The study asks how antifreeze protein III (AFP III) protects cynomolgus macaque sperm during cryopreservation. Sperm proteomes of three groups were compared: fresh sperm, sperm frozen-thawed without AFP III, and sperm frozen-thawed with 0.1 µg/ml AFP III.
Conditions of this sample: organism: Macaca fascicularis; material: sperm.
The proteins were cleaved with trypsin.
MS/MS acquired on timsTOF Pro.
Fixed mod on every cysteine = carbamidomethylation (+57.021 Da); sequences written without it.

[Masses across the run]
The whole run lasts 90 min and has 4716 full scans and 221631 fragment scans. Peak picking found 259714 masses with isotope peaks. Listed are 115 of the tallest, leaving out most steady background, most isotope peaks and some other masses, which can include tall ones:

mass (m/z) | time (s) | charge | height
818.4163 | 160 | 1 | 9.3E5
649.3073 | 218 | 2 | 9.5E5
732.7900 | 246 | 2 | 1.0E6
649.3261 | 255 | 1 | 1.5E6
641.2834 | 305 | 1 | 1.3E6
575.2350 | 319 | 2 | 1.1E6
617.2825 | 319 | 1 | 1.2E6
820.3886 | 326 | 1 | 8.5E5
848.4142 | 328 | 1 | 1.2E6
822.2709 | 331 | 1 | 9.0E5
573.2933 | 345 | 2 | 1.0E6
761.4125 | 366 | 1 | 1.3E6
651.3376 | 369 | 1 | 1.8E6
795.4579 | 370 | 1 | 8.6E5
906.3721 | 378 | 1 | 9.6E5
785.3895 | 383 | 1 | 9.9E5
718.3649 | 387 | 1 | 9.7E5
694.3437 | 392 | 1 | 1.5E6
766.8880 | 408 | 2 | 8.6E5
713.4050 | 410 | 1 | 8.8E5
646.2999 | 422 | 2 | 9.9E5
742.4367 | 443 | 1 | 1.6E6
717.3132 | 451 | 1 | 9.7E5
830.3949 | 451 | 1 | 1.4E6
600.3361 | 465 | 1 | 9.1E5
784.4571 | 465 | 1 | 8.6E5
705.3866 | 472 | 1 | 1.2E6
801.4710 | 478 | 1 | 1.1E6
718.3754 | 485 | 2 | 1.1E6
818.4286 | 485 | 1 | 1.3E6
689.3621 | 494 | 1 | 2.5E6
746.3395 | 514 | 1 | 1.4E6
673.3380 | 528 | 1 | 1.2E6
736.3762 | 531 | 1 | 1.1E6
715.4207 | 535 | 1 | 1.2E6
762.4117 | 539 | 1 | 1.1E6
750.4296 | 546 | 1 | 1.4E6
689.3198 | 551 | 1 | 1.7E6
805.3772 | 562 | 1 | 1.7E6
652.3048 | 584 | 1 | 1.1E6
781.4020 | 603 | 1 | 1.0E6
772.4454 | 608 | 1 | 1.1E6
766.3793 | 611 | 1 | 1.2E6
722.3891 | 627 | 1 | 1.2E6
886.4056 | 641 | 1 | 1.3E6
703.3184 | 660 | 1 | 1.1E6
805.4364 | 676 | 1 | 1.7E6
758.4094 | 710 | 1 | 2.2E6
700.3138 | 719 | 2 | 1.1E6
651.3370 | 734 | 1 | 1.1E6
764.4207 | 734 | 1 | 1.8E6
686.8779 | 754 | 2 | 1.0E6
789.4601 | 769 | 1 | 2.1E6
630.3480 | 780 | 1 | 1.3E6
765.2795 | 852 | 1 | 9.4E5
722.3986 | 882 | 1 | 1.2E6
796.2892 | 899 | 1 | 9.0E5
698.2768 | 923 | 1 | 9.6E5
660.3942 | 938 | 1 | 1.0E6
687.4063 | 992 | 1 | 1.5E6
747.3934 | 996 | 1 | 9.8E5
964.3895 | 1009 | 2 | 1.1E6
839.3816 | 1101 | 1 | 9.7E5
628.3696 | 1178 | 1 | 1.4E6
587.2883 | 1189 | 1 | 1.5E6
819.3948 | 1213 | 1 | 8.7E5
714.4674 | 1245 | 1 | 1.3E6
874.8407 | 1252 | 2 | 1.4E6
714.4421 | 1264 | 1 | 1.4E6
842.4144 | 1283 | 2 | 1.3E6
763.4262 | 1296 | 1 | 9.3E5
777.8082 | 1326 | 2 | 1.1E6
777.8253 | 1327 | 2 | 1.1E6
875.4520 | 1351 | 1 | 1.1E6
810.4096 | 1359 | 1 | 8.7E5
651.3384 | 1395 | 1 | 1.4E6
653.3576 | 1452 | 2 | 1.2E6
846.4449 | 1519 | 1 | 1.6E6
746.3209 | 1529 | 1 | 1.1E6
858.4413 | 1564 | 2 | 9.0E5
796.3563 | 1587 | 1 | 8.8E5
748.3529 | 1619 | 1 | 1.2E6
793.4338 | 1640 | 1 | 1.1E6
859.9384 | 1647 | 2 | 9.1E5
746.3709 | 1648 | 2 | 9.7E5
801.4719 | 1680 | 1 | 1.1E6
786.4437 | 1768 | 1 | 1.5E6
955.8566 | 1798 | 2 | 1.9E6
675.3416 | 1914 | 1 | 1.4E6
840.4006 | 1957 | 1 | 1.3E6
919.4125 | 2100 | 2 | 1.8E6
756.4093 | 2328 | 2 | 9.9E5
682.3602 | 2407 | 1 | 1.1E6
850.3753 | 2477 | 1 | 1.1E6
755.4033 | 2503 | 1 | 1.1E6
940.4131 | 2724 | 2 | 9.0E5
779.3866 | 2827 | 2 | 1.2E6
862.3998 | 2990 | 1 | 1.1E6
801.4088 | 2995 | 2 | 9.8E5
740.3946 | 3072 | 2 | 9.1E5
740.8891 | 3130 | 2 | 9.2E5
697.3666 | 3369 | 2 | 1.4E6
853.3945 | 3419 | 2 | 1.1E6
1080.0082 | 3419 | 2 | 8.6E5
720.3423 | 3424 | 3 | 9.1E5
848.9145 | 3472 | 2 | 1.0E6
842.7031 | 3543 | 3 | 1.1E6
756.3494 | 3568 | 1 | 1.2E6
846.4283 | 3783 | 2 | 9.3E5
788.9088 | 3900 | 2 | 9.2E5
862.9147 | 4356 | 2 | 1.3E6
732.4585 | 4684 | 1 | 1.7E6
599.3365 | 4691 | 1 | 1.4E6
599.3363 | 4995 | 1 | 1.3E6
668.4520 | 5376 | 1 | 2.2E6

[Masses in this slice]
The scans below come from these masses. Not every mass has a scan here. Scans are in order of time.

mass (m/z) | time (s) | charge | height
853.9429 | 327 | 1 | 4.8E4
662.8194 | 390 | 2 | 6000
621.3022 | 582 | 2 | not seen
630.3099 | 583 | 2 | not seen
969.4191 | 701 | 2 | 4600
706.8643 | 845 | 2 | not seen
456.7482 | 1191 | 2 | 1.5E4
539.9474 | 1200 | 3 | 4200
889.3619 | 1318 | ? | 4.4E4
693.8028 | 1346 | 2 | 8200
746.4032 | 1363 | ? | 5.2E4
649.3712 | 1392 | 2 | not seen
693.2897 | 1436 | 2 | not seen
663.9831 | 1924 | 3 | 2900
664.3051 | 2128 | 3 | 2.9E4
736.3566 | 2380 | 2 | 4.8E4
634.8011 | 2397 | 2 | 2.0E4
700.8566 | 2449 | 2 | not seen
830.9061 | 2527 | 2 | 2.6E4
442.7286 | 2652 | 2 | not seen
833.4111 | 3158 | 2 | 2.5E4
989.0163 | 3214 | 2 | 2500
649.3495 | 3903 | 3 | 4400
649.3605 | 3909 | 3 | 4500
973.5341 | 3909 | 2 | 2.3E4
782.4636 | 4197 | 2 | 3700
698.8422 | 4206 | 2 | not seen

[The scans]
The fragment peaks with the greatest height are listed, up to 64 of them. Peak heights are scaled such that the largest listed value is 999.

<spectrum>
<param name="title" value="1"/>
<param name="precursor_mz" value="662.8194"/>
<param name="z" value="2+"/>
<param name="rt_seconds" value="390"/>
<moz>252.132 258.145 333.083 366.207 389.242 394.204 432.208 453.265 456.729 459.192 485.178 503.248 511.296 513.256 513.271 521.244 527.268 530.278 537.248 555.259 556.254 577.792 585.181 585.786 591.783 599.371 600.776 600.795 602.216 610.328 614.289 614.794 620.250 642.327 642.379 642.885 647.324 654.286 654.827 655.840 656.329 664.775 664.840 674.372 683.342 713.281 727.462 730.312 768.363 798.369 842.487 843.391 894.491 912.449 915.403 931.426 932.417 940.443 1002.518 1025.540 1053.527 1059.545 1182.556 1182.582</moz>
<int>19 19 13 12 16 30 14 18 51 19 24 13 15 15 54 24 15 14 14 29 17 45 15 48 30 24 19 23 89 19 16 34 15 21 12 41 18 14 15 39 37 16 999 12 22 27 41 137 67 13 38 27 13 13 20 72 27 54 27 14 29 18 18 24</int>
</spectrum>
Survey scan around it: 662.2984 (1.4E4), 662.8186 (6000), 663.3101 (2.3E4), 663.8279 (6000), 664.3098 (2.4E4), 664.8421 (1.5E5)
Peak identities: y4 555.259; y6 768.363; y7 931.426; y10^2 585.786; y11^2 614.289; b3 252.132; b5 394.204; y4-H2O 537.248; b7-NH3 654.286; a5 366.207
Match: PGPAAYNVDQHR (0.80) / something else (0.20)

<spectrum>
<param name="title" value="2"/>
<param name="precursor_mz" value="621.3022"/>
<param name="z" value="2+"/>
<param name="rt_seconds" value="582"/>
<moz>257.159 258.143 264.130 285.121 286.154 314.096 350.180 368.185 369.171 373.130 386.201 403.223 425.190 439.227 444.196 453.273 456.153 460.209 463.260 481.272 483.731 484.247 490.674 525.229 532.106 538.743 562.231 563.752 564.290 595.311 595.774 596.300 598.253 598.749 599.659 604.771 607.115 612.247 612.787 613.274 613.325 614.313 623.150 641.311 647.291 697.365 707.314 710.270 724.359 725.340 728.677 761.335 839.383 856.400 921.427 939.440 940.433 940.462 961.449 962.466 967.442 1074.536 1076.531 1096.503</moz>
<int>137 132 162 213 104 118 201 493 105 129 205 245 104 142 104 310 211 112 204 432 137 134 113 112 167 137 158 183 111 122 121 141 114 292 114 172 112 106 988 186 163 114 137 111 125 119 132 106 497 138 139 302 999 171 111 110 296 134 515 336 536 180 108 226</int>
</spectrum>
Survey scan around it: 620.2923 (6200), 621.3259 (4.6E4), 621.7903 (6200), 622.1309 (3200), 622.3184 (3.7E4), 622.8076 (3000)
Peak identities: no ion series assigned
Match: no reliable match

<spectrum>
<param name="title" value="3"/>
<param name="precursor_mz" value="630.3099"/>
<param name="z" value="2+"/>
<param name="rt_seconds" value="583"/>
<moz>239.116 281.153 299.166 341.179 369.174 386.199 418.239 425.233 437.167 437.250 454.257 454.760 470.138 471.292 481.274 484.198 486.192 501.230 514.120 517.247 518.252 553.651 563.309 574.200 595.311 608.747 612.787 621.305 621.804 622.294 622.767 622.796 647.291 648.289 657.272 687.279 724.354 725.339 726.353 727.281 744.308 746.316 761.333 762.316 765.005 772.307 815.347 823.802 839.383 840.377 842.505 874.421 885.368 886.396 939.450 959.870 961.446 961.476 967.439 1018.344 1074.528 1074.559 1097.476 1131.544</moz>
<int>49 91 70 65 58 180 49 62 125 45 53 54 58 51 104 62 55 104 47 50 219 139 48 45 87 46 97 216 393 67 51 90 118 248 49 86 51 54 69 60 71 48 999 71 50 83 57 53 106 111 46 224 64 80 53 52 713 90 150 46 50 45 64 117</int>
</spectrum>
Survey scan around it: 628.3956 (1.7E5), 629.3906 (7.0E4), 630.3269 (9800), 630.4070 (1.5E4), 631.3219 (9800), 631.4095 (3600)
Peak identities: y4 518.252; y5 647.291; y6 761.333; y7 874.421; y8 961.446; y9 1074.528; y10 1131.544; b3 299.166; b4 386.199; y4-NH3 501.230; y6-NH3 744.308; b3-H2O 281.153; b4-NH3 369.174; b5-H2O 481.274; b6-H2O 595.311; b7-H2O 724.354; b7-NH3 725.339; b8-H2O 839.383; b8-NH3 840.377; b9-H2O 967.439; prec-H2O^2 621.305; prec-NH3^2 621.804
Match: QGISINEDQQK (0.99)

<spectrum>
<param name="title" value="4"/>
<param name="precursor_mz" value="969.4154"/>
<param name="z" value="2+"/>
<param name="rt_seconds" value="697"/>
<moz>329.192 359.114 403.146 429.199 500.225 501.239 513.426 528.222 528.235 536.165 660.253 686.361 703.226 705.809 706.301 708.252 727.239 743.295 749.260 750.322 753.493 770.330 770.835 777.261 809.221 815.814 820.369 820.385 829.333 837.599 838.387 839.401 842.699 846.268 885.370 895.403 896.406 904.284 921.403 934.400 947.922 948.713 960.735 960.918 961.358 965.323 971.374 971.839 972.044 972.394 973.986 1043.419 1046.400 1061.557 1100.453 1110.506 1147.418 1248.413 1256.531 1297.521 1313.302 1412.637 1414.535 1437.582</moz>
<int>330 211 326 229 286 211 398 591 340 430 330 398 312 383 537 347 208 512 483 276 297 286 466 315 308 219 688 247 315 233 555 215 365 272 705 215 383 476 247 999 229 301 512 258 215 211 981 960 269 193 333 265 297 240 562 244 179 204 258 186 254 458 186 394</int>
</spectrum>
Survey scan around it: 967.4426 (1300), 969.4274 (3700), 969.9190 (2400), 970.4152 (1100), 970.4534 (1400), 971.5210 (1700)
Peak identities: y3 329.192; y5 501.239; y10 1043.419; y11 1100.453; y13 1256.531; y15^2 705.809; y16^2 770.330; y18^2 885.370; b5 528.235; b9 838.387; b10 895.403; b12 1110.506; b15 1437.582; b9-H2O 820.385; prec-NH3^2 960.918; y16^2 isotope 770.835
Match: APTEEPGGVGSQPDDGDGPR (0.90)

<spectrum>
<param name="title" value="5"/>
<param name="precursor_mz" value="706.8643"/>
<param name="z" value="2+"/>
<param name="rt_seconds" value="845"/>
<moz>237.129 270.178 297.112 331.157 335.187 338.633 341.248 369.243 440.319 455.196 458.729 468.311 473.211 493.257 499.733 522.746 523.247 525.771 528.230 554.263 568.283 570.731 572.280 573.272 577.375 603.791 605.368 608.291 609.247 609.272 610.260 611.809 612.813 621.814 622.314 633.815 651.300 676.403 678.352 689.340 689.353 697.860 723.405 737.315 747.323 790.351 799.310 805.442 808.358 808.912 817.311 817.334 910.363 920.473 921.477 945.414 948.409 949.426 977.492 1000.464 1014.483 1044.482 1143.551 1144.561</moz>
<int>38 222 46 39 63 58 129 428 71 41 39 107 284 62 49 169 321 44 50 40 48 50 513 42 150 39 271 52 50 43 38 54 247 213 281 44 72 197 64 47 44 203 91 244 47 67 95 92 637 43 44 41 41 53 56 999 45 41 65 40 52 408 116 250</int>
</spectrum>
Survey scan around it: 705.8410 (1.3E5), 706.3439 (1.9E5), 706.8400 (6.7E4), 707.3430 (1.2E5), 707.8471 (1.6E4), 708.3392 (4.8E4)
Peak identities: y3 335.187; y5 493.257; y7 737.315; y8 808.358; y9 945.414; y9^2 473.211; y10 1044.482; y10^2 522.746; y11 1143.551; y11^2 572.280; y12^2 621.814; y13^2 678.352; b3 270.178; b4 369.243; b5 468.311; b6 605.368; b7 676.403; b8 805.442; b9 920.473; b10 977.492; b13^2 633.815; y8-H2O 790.351; y12-H2O^2 612.813; a4 341.248; a5 440.319; a6 577.375; prec-H2O^2 697.860; VH internal 237.129; y12^2 isotope 622.314; b9 isotope 921.477
Match: GLVVVHAEDGTTSK (0.99)

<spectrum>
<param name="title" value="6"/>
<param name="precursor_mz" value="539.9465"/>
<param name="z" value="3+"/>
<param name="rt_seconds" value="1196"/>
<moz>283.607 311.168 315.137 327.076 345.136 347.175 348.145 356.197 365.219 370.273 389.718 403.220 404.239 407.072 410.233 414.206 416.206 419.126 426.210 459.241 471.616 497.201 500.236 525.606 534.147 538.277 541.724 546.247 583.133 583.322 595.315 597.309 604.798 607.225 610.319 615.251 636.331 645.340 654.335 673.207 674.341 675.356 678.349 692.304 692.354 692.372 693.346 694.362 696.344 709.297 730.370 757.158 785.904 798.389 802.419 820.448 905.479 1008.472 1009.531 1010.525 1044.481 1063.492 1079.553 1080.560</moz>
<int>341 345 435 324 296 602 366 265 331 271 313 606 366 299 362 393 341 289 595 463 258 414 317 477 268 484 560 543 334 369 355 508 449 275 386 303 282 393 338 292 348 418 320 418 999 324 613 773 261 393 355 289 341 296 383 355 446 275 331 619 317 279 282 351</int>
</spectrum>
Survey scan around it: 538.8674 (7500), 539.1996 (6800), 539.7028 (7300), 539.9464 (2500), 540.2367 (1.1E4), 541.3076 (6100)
Peak identities: y4 538.277; y5 595.315; y6 692.354; y7 820.448; y10 1079.553; y11^2 604.798; y12^2 654.335; b3 311.168; b4 410.233; b6 610.319; b8 798.389; b11 1080.560; y6-H2O 674.341; y12-H2O^2 645.340; b7-H2O 693.346; PGLYD internal 546.247
Match: PNVVEATSKPGLYDK (0.99)

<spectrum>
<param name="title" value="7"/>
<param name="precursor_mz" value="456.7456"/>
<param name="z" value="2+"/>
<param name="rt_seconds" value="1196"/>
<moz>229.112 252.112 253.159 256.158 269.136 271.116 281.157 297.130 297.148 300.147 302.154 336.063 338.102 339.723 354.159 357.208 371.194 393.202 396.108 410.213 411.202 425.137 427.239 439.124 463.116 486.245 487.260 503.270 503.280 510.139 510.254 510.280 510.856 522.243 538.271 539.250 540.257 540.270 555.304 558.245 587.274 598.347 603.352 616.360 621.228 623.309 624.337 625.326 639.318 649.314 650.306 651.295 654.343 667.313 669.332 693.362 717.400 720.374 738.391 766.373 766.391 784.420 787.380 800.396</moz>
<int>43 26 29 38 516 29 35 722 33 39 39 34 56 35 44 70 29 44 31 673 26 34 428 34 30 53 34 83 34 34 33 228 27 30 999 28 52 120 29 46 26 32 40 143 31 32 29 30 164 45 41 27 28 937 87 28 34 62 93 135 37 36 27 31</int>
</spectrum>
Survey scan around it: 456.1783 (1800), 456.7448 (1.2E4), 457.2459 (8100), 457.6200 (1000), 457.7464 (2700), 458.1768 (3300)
Peak identities: no ion series assigned
Match: no peptide assigned

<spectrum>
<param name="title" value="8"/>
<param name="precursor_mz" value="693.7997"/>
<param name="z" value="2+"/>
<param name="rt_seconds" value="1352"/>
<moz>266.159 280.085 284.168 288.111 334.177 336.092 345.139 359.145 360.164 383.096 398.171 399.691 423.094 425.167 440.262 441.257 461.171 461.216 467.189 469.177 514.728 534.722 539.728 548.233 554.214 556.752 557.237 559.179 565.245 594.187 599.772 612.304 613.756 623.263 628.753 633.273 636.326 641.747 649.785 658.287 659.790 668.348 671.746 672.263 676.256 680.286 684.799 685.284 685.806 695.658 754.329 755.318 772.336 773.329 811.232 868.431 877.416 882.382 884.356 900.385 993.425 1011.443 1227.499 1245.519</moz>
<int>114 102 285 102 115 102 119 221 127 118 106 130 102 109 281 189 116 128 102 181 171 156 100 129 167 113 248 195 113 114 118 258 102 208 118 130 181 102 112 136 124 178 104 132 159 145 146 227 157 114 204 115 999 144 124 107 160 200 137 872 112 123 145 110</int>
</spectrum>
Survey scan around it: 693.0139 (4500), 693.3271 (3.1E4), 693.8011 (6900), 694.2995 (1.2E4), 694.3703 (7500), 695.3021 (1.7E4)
Peak identities: y2 284.168; y4 440.262; y6 612.304; y7 772.336; y8 900.385; y9^2 514.728; y10^2 565.245; y12^2 658.287; y2-H2O 266.159; y7-H2O 754.329; y7-NH3 755.318; y8-H2O 882.382; y9-NH3 1011.443; y10-NH3^2 556.752; y11-NH3 1227.499; y11-H2O^2 613.756; y12-NH3^2 649.785; prec-H2O^2 684.799; prec-NH3^2 685.284; DTQ internal 345.139
Match: AADTQQCGDGVHK (0.99)

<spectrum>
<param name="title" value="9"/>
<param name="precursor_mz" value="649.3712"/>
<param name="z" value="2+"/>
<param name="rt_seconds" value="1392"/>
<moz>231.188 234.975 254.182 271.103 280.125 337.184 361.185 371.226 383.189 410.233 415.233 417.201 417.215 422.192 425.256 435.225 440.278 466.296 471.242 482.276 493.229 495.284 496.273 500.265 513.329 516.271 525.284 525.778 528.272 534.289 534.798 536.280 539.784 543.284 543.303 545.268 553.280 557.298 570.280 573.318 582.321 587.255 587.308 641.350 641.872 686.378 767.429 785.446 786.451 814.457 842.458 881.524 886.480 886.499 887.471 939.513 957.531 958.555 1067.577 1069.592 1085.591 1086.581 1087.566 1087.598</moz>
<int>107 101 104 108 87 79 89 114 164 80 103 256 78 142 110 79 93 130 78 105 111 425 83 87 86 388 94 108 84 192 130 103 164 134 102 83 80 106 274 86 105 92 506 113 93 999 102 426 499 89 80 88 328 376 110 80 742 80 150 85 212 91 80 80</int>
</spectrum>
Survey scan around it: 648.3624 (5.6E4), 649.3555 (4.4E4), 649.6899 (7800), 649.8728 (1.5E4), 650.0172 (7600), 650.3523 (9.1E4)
Peak identities: y5 417.215; y6 516.271; y7 587.308; y8 686.378; y9 785.446; y10 886.499; y11 957.531; y12 1085.591; y12^2 543.303; b9 881.524; y7-NH3 570.280; y9-H2O 767.429; y11-H2O 939.513; y12-H2O 1067.577; y12-H2O^2 534.289; y12-NH3^2 534.798; b5-H2O 495.284; b5-NH3 496.273; GS[Dehydrated]GS internal 271.103; ATVV internal 371.226
Match: VLQATVVAVGS[Dehydrated]GSK (0.45) / VLQATVVAVGSGS[Dehydrated]K (0.45) / something else (0.10)
Too few site-determining ions to place the modification firmly.

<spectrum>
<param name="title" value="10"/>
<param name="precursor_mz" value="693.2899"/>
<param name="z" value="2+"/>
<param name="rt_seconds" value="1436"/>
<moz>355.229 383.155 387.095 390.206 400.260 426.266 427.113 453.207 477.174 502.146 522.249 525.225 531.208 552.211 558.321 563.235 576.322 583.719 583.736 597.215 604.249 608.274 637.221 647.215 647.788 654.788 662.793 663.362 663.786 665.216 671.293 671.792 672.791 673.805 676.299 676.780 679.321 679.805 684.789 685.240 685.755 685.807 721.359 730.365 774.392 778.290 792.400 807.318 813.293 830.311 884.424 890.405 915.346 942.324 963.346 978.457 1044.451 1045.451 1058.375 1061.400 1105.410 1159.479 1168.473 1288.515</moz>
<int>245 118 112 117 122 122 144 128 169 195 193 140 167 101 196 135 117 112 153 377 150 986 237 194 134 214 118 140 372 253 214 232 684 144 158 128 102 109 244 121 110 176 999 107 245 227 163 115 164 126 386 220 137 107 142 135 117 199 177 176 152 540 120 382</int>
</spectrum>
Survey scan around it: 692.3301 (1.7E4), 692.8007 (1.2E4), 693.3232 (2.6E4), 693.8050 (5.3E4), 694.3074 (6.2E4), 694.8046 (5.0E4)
Peak identities: y3 390.206; y5 608.274; y6 721.359; y7 884.424; y8 1044.451; y9 1159.479; y10 1288.515; b5 665.216; a5 637.221
Match: PEDCYISMNTR (0.99)

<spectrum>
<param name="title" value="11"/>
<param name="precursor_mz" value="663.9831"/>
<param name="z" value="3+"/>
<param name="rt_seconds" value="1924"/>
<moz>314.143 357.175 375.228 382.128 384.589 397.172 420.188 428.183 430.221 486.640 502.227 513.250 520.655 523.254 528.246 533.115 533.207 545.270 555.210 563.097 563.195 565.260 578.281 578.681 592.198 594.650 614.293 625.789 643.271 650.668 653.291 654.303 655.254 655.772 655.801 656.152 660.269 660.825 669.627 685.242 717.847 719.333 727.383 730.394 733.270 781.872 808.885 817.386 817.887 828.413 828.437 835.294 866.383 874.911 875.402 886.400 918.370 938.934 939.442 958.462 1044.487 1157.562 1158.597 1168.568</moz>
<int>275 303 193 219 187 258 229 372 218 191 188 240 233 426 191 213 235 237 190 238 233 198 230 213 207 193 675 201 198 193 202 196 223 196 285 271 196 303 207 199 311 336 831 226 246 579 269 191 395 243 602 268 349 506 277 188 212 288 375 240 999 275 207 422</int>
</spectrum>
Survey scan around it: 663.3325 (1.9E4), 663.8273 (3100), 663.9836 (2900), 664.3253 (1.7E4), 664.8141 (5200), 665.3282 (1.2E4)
Peak identities: y4 513.250; y5 614.293; y6 727.383; y7 828.437; y9 1044.487; y10 1157.562; y11^2 660.825; y12^2 717.847; y14^2 781.872; y15^2 817.386; y17^2 938.934; b3 357.175; y8-H2O 939.442; y15-NH3^2 808.885; b7-NH3 653.291; NAGA internal 314.143
Match: IENAGANYLSETLTSHNR (0.99)

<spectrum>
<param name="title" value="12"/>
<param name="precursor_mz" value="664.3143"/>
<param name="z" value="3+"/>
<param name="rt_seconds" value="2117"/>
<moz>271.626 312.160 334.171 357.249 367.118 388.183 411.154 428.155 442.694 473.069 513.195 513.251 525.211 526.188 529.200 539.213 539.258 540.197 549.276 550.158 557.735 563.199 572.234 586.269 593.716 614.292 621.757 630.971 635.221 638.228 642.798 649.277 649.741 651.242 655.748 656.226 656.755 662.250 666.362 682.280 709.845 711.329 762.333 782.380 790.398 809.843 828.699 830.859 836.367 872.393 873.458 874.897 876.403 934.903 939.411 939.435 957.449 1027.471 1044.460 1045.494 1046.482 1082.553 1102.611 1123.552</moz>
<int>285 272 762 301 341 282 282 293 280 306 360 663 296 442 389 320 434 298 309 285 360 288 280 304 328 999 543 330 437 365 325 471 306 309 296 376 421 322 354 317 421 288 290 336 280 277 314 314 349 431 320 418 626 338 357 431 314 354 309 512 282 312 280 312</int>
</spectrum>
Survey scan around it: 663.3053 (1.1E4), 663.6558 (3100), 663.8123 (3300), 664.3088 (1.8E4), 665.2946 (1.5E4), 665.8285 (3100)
Peak identities: no ion series assigned
Match: not identified

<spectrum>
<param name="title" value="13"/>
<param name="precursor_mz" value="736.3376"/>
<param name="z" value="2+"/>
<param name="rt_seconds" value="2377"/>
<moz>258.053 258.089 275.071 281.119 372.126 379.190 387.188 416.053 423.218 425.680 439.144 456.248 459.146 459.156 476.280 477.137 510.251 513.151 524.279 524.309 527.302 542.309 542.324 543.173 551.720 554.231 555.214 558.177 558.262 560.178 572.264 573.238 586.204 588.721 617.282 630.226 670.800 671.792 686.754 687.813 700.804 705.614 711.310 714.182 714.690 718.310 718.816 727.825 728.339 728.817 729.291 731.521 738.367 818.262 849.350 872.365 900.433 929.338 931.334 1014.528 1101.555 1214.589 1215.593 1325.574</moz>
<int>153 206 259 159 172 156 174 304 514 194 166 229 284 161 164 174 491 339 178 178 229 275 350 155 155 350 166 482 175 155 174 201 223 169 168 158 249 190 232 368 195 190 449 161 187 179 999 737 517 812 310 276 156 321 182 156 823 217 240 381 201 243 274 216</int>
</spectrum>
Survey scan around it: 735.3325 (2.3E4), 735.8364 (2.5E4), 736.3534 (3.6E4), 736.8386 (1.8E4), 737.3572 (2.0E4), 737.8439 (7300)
Peak identities: y3 423.218; y4 510.251; y7 900.433; y10 1214.589; y11^2 687.813; b2 258.089; b3 372.126; b4 459.156; b7 849.350; b11 1325.574; b5-H2O 554.231; b5-NH3 555.214; prec-NH3^2 727.825; y10 isotope 1215.593
Match: PCNSIYNISFEK (0.99)

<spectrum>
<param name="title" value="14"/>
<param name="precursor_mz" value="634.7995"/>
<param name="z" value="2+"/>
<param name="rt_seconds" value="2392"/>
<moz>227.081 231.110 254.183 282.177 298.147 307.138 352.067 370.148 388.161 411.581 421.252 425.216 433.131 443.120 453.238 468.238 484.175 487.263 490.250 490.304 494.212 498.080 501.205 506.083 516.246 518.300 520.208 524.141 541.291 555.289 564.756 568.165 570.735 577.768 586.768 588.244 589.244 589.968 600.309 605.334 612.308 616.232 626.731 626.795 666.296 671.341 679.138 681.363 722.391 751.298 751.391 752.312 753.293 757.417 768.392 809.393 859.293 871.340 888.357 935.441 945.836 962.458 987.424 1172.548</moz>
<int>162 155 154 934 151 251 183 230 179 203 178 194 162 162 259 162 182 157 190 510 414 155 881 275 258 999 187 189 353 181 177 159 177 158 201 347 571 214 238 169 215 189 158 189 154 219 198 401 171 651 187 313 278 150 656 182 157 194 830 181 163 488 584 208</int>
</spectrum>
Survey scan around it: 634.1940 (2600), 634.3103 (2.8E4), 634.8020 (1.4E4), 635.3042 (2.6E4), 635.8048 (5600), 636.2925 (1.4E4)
Peak identities: no ion series assigned
Match: no peptide assigned

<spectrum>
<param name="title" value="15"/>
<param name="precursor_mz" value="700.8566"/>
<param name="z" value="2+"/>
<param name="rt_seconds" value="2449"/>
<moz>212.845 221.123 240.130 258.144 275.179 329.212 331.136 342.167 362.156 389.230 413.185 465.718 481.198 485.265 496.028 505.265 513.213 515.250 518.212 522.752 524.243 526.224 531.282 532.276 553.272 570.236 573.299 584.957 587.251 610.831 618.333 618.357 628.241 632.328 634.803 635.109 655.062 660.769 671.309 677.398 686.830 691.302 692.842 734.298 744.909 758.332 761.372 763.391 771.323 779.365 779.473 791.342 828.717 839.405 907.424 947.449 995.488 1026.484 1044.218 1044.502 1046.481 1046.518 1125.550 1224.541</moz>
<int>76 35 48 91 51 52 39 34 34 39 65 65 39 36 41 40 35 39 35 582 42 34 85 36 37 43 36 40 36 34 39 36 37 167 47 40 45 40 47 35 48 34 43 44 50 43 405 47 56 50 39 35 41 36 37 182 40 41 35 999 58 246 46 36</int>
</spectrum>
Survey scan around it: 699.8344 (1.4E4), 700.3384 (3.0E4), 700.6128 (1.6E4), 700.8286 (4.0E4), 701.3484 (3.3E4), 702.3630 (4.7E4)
Peak identities: y5 531.282; y6 632.328; y7 761.372; y8 947.449; y9 1044.502; y9^2 522.752; b3 258.144; y8-NH3^2 465.718; y9-H2O 1026.484; y10-H2O 1125.550; b3-H2O 240.130
Match: ASVVPWETAADVR (0.99)

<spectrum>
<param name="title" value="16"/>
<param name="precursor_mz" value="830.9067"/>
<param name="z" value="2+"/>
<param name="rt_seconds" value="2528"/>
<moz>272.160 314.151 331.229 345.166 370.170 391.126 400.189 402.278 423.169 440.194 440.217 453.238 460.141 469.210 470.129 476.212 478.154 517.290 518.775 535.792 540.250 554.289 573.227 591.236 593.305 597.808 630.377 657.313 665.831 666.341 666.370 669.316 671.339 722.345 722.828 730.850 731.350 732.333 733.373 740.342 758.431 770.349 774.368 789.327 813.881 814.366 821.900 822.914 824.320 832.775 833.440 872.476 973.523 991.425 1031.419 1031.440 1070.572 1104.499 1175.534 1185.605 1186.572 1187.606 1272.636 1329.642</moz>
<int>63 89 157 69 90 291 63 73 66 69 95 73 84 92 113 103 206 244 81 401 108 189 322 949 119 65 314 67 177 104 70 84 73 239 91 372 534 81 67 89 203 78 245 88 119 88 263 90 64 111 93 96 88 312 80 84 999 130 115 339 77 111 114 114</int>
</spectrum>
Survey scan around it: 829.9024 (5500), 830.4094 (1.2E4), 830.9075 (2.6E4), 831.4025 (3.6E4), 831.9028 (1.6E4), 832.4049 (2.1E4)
Peak identities: y8 872.476; y9 973.523; y10 1070.572; y10^2 535.792; b5 591.236; b7 789.327; b5-H2O 573.227; prec-H2O^2 821.900
Match: EAFENPTLSPLNNSK (0.35) / something else (0.65)

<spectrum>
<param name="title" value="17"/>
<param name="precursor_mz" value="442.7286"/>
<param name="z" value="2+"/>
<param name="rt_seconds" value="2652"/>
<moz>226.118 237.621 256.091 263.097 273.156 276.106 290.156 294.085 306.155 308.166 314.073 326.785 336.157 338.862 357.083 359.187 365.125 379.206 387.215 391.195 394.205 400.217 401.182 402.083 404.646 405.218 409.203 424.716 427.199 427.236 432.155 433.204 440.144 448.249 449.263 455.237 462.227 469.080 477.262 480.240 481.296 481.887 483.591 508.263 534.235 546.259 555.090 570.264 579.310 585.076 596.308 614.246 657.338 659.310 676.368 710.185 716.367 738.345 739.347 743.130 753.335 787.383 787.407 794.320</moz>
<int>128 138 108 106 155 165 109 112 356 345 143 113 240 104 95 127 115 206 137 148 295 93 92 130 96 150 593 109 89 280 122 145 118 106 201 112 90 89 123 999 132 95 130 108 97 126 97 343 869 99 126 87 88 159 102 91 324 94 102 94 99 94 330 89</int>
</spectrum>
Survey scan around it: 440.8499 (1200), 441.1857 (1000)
Peak identities: y3 409.203; y4 480.240; y5 579.310; y5^2 290.156; y6 716.367; y7 787.407; y7^2 394.205; b3 306.155; b4 405.218; b7 738.345; y3-H2O 391.195; y4-H2O 462.227; b4-H2O 387.215; AHV internal 308.166; AHVA internal 379.206; VAFD internal 433.204; HVAF internal 455.237
Match: PAHVAFDK (0.99)

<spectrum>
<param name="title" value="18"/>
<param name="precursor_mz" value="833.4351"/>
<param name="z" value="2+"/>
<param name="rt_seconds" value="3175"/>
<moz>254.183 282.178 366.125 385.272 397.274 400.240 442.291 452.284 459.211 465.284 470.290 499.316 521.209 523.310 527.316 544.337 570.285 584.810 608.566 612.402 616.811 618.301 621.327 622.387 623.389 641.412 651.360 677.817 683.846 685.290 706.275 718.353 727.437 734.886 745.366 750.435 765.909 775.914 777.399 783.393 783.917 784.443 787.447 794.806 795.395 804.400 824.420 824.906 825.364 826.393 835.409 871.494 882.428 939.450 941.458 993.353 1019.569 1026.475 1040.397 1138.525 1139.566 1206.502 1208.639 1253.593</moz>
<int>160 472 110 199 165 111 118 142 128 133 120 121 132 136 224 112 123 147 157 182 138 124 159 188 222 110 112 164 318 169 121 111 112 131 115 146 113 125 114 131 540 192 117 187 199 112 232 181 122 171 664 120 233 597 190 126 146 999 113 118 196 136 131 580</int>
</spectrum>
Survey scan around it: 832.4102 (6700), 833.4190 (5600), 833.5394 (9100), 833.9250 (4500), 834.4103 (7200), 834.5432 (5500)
Peak identities: y6 795.395; y7 882.428; y8 939.450; y9 1026.475; y10 1139.566; y10^2 570.285; y12 1253.593; y13^2 683.846; b5 470.290; b6 527.316; b8 727.437; b9 784.443; b10 871.494; y6-H2O 777.399; y12-H2O^2 618.301; b3-H2O 282.178; b5-H2O 452.284; b7-H2O 622.387; prec-H2O^2 824.420
Match: LSVLGGLSGSYLESQR (0.99)

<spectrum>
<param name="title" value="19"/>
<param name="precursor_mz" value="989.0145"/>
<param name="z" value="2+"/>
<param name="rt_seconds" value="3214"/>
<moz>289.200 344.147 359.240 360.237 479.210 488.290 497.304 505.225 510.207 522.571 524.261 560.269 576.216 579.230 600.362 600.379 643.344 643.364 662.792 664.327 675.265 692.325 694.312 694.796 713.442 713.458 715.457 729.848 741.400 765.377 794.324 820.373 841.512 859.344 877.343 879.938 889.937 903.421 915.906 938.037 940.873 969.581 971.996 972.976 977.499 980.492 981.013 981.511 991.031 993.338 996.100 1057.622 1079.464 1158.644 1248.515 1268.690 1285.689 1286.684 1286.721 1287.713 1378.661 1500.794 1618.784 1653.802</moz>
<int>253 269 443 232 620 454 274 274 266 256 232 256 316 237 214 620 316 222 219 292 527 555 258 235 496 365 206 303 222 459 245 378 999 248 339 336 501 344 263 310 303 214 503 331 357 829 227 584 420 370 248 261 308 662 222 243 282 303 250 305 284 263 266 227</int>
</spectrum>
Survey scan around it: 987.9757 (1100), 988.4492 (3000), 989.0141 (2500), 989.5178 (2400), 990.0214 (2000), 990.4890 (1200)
Peak identities: y3 359.240; y5 600.379; y6 713.458; y8 841.512; y9 969.581; y12 1285.689; y12^2 643.364; b4 479.210; b6 692.325; b7 820.373; b15 1618.784; y12-NH3 1268.690; y14-NH3^2 741.400; y16-H2O^2 879.938; b5-NH3 576.216; b8-H2O 903.421; a6 664.327; prec-NH3^2 980.492; y12 isotope 1286.684
Match: LSDYNVQTSQGAILQALR (0.90)

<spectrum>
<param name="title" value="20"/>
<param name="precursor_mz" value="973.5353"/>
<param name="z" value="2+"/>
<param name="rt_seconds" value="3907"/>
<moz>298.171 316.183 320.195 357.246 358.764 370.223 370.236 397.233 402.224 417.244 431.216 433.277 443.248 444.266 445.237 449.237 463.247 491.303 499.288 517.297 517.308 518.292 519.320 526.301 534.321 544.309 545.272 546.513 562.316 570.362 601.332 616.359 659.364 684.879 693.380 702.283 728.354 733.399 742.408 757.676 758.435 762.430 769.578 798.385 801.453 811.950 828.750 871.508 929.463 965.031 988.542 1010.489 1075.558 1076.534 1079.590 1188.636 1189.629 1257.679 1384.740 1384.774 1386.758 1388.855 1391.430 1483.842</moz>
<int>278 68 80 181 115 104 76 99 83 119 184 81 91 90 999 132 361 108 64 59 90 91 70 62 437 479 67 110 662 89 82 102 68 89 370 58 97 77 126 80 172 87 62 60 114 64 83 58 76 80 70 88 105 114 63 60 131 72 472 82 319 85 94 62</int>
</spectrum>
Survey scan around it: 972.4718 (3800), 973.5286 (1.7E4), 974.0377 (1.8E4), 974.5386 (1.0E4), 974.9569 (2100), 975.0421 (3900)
Peak identities: y3 357.246; y5 570.362; y9 988.542; y10 1075.558; y11 1188.636; y13 1384.774; y14 1483.842; y14^2 742.408; b3 316.183; b4 463.247; b5 562.316; b6 659.364; b7 758.435; b8 871.508; y14-H2O^2 733.399; b3-H2O 298.171; b4-H2O 445.237; b5-H2O 544.309; b12-H2O 1257.679; a5 534.321; prec-NH3^2 965.031
Match: TLTFVPVISTSETNVPLK (0.99)

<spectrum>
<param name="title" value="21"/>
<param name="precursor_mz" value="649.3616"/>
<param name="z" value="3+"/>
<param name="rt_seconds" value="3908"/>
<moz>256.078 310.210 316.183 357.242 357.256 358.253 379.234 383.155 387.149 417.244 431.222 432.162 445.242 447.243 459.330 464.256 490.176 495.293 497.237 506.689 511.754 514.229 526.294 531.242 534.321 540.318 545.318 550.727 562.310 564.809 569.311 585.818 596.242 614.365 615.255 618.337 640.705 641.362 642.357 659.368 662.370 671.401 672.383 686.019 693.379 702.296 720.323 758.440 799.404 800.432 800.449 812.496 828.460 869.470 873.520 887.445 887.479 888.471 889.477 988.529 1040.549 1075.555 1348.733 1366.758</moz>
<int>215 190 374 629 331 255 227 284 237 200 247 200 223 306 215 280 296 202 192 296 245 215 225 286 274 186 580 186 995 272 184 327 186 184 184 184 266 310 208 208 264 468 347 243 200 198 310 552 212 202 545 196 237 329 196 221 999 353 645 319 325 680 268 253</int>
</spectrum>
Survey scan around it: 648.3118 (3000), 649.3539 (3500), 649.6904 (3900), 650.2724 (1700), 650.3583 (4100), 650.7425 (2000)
Same neutral mass as scan 20, in a different charge state and at about the same time. Shared peaks include scan 20's b3, b5, b6, b7, y3, y9 and y10.
Peak identities: y3 357.256; y6 671.401; y7 800.449; y8 887.479; y9 988.529; y10 1075.555; b3 316.183; b5 562.310; b6 659.368; b7 758.440; y8-H2O 869.470; y11-H2O^2 585.818; y13-H2O 1366.758; b4-H2O 445.242; b6-H2O 641.362; PVI internal 310.210
Match: TLTFVPVISTSETNVPLK (0.99)

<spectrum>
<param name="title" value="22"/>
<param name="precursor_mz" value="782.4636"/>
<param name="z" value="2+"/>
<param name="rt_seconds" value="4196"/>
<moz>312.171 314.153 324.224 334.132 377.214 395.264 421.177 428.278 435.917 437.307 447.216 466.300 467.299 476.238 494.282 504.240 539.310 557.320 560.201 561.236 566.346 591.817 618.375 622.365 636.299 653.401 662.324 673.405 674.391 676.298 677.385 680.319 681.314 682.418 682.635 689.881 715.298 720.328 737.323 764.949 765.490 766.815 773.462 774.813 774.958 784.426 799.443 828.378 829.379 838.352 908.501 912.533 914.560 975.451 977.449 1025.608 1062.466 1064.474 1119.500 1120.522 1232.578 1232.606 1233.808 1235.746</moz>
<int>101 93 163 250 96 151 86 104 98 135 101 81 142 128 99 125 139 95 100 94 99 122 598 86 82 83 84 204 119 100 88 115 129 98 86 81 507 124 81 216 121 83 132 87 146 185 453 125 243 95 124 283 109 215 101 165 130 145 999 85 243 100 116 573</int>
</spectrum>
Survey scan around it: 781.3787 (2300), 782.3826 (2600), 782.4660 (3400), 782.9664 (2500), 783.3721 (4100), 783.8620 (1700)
Peak identities: y4 428.278; y5 557.320; y7 799.443; y8 912.533; y9 1025.608; y11 1235.746; y11^2 618.375; b5 539.310; y12-H2O^2 673.405; prec-H2O^2 773.462; PIL internal 324.224; PILL internal 437.307; PILLE internal 566.346
Match: LSQPILLELEAPLK (0.90)

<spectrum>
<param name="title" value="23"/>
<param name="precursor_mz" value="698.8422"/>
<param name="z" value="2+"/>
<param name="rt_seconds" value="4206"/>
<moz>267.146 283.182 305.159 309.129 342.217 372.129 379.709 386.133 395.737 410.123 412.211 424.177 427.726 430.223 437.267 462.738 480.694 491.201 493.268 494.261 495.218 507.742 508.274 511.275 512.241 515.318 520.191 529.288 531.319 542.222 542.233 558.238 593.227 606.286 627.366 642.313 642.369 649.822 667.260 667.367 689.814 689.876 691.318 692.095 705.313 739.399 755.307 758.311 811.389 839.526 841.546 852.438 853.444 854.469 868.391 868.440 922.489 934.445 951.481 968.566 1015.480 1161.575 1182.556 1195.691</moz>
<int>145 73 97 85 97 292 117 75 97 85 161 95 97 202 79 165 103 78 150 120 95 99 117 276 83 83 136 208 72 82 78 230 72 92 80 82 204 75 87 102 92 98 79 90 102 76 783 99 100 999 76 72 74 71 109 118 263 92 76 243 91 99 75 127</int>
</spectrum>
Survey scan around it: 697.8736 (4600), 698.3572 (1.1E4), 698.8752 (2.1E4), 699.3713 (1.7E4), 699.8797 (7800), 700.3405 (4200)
Peak identities: y7 755.307; y8 868.391; b4 430.223; b5 529.288; b4-H2O 412.211
Match: QTVTVLPGGCFFA (0.30) / something else (0.70)

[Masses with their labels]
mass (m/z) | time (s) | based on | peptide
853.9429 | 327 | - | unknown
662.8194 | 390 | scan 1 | PGPAAYNVDQHR (uncertain)
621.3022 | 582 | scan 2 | unknown
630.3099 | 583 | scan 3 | QGISINEDQQK
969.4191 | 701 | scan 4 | APTEEPGGVGSQPDDGDGPR
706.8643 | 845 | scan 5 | GLVVVHAEDGTTSK
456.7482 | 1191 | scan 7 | unknown
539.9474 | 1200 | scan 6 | PNVVEATSKPGLYDK
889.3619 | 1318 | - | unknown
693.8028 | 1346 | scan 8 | AADTQQCGDGVHK
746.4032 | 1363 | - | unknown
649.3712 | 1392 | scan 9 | VLQATVVAVGS[Dehydrated]GSK (site uncertain)
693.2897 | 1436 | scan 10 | PEDCYISMNTR
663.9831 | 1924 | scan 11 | IENAGANYLSETLTSHNR
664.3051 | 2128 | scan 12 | unknown
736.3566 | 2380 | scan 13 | PCNSIYNISFEK
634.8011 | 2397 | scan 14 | unknown
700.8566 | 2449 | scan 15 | ASVVPWETAADVR
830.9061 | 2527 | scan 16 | EAFENPTLSPLNNSK (only a guess)
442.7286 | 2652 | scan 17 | PAHVAFDK
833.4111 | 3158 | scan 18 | LSVLGGLSGSYLESQR
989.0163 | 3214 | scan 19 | LSDYNVQTSQGAILQALR
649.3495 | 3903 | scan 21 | TLTFVPVISTSETNVPLK
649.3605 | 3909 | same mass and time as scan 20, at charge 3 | TLTFVPVISTSETNVPLK
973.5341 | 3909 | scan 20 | TLTFVPVISTSETNVPLK
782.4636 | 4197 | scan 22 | LSQPILLELEAPLK
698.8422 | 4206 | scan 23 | QTVTVLPGGCFFA (only a guess)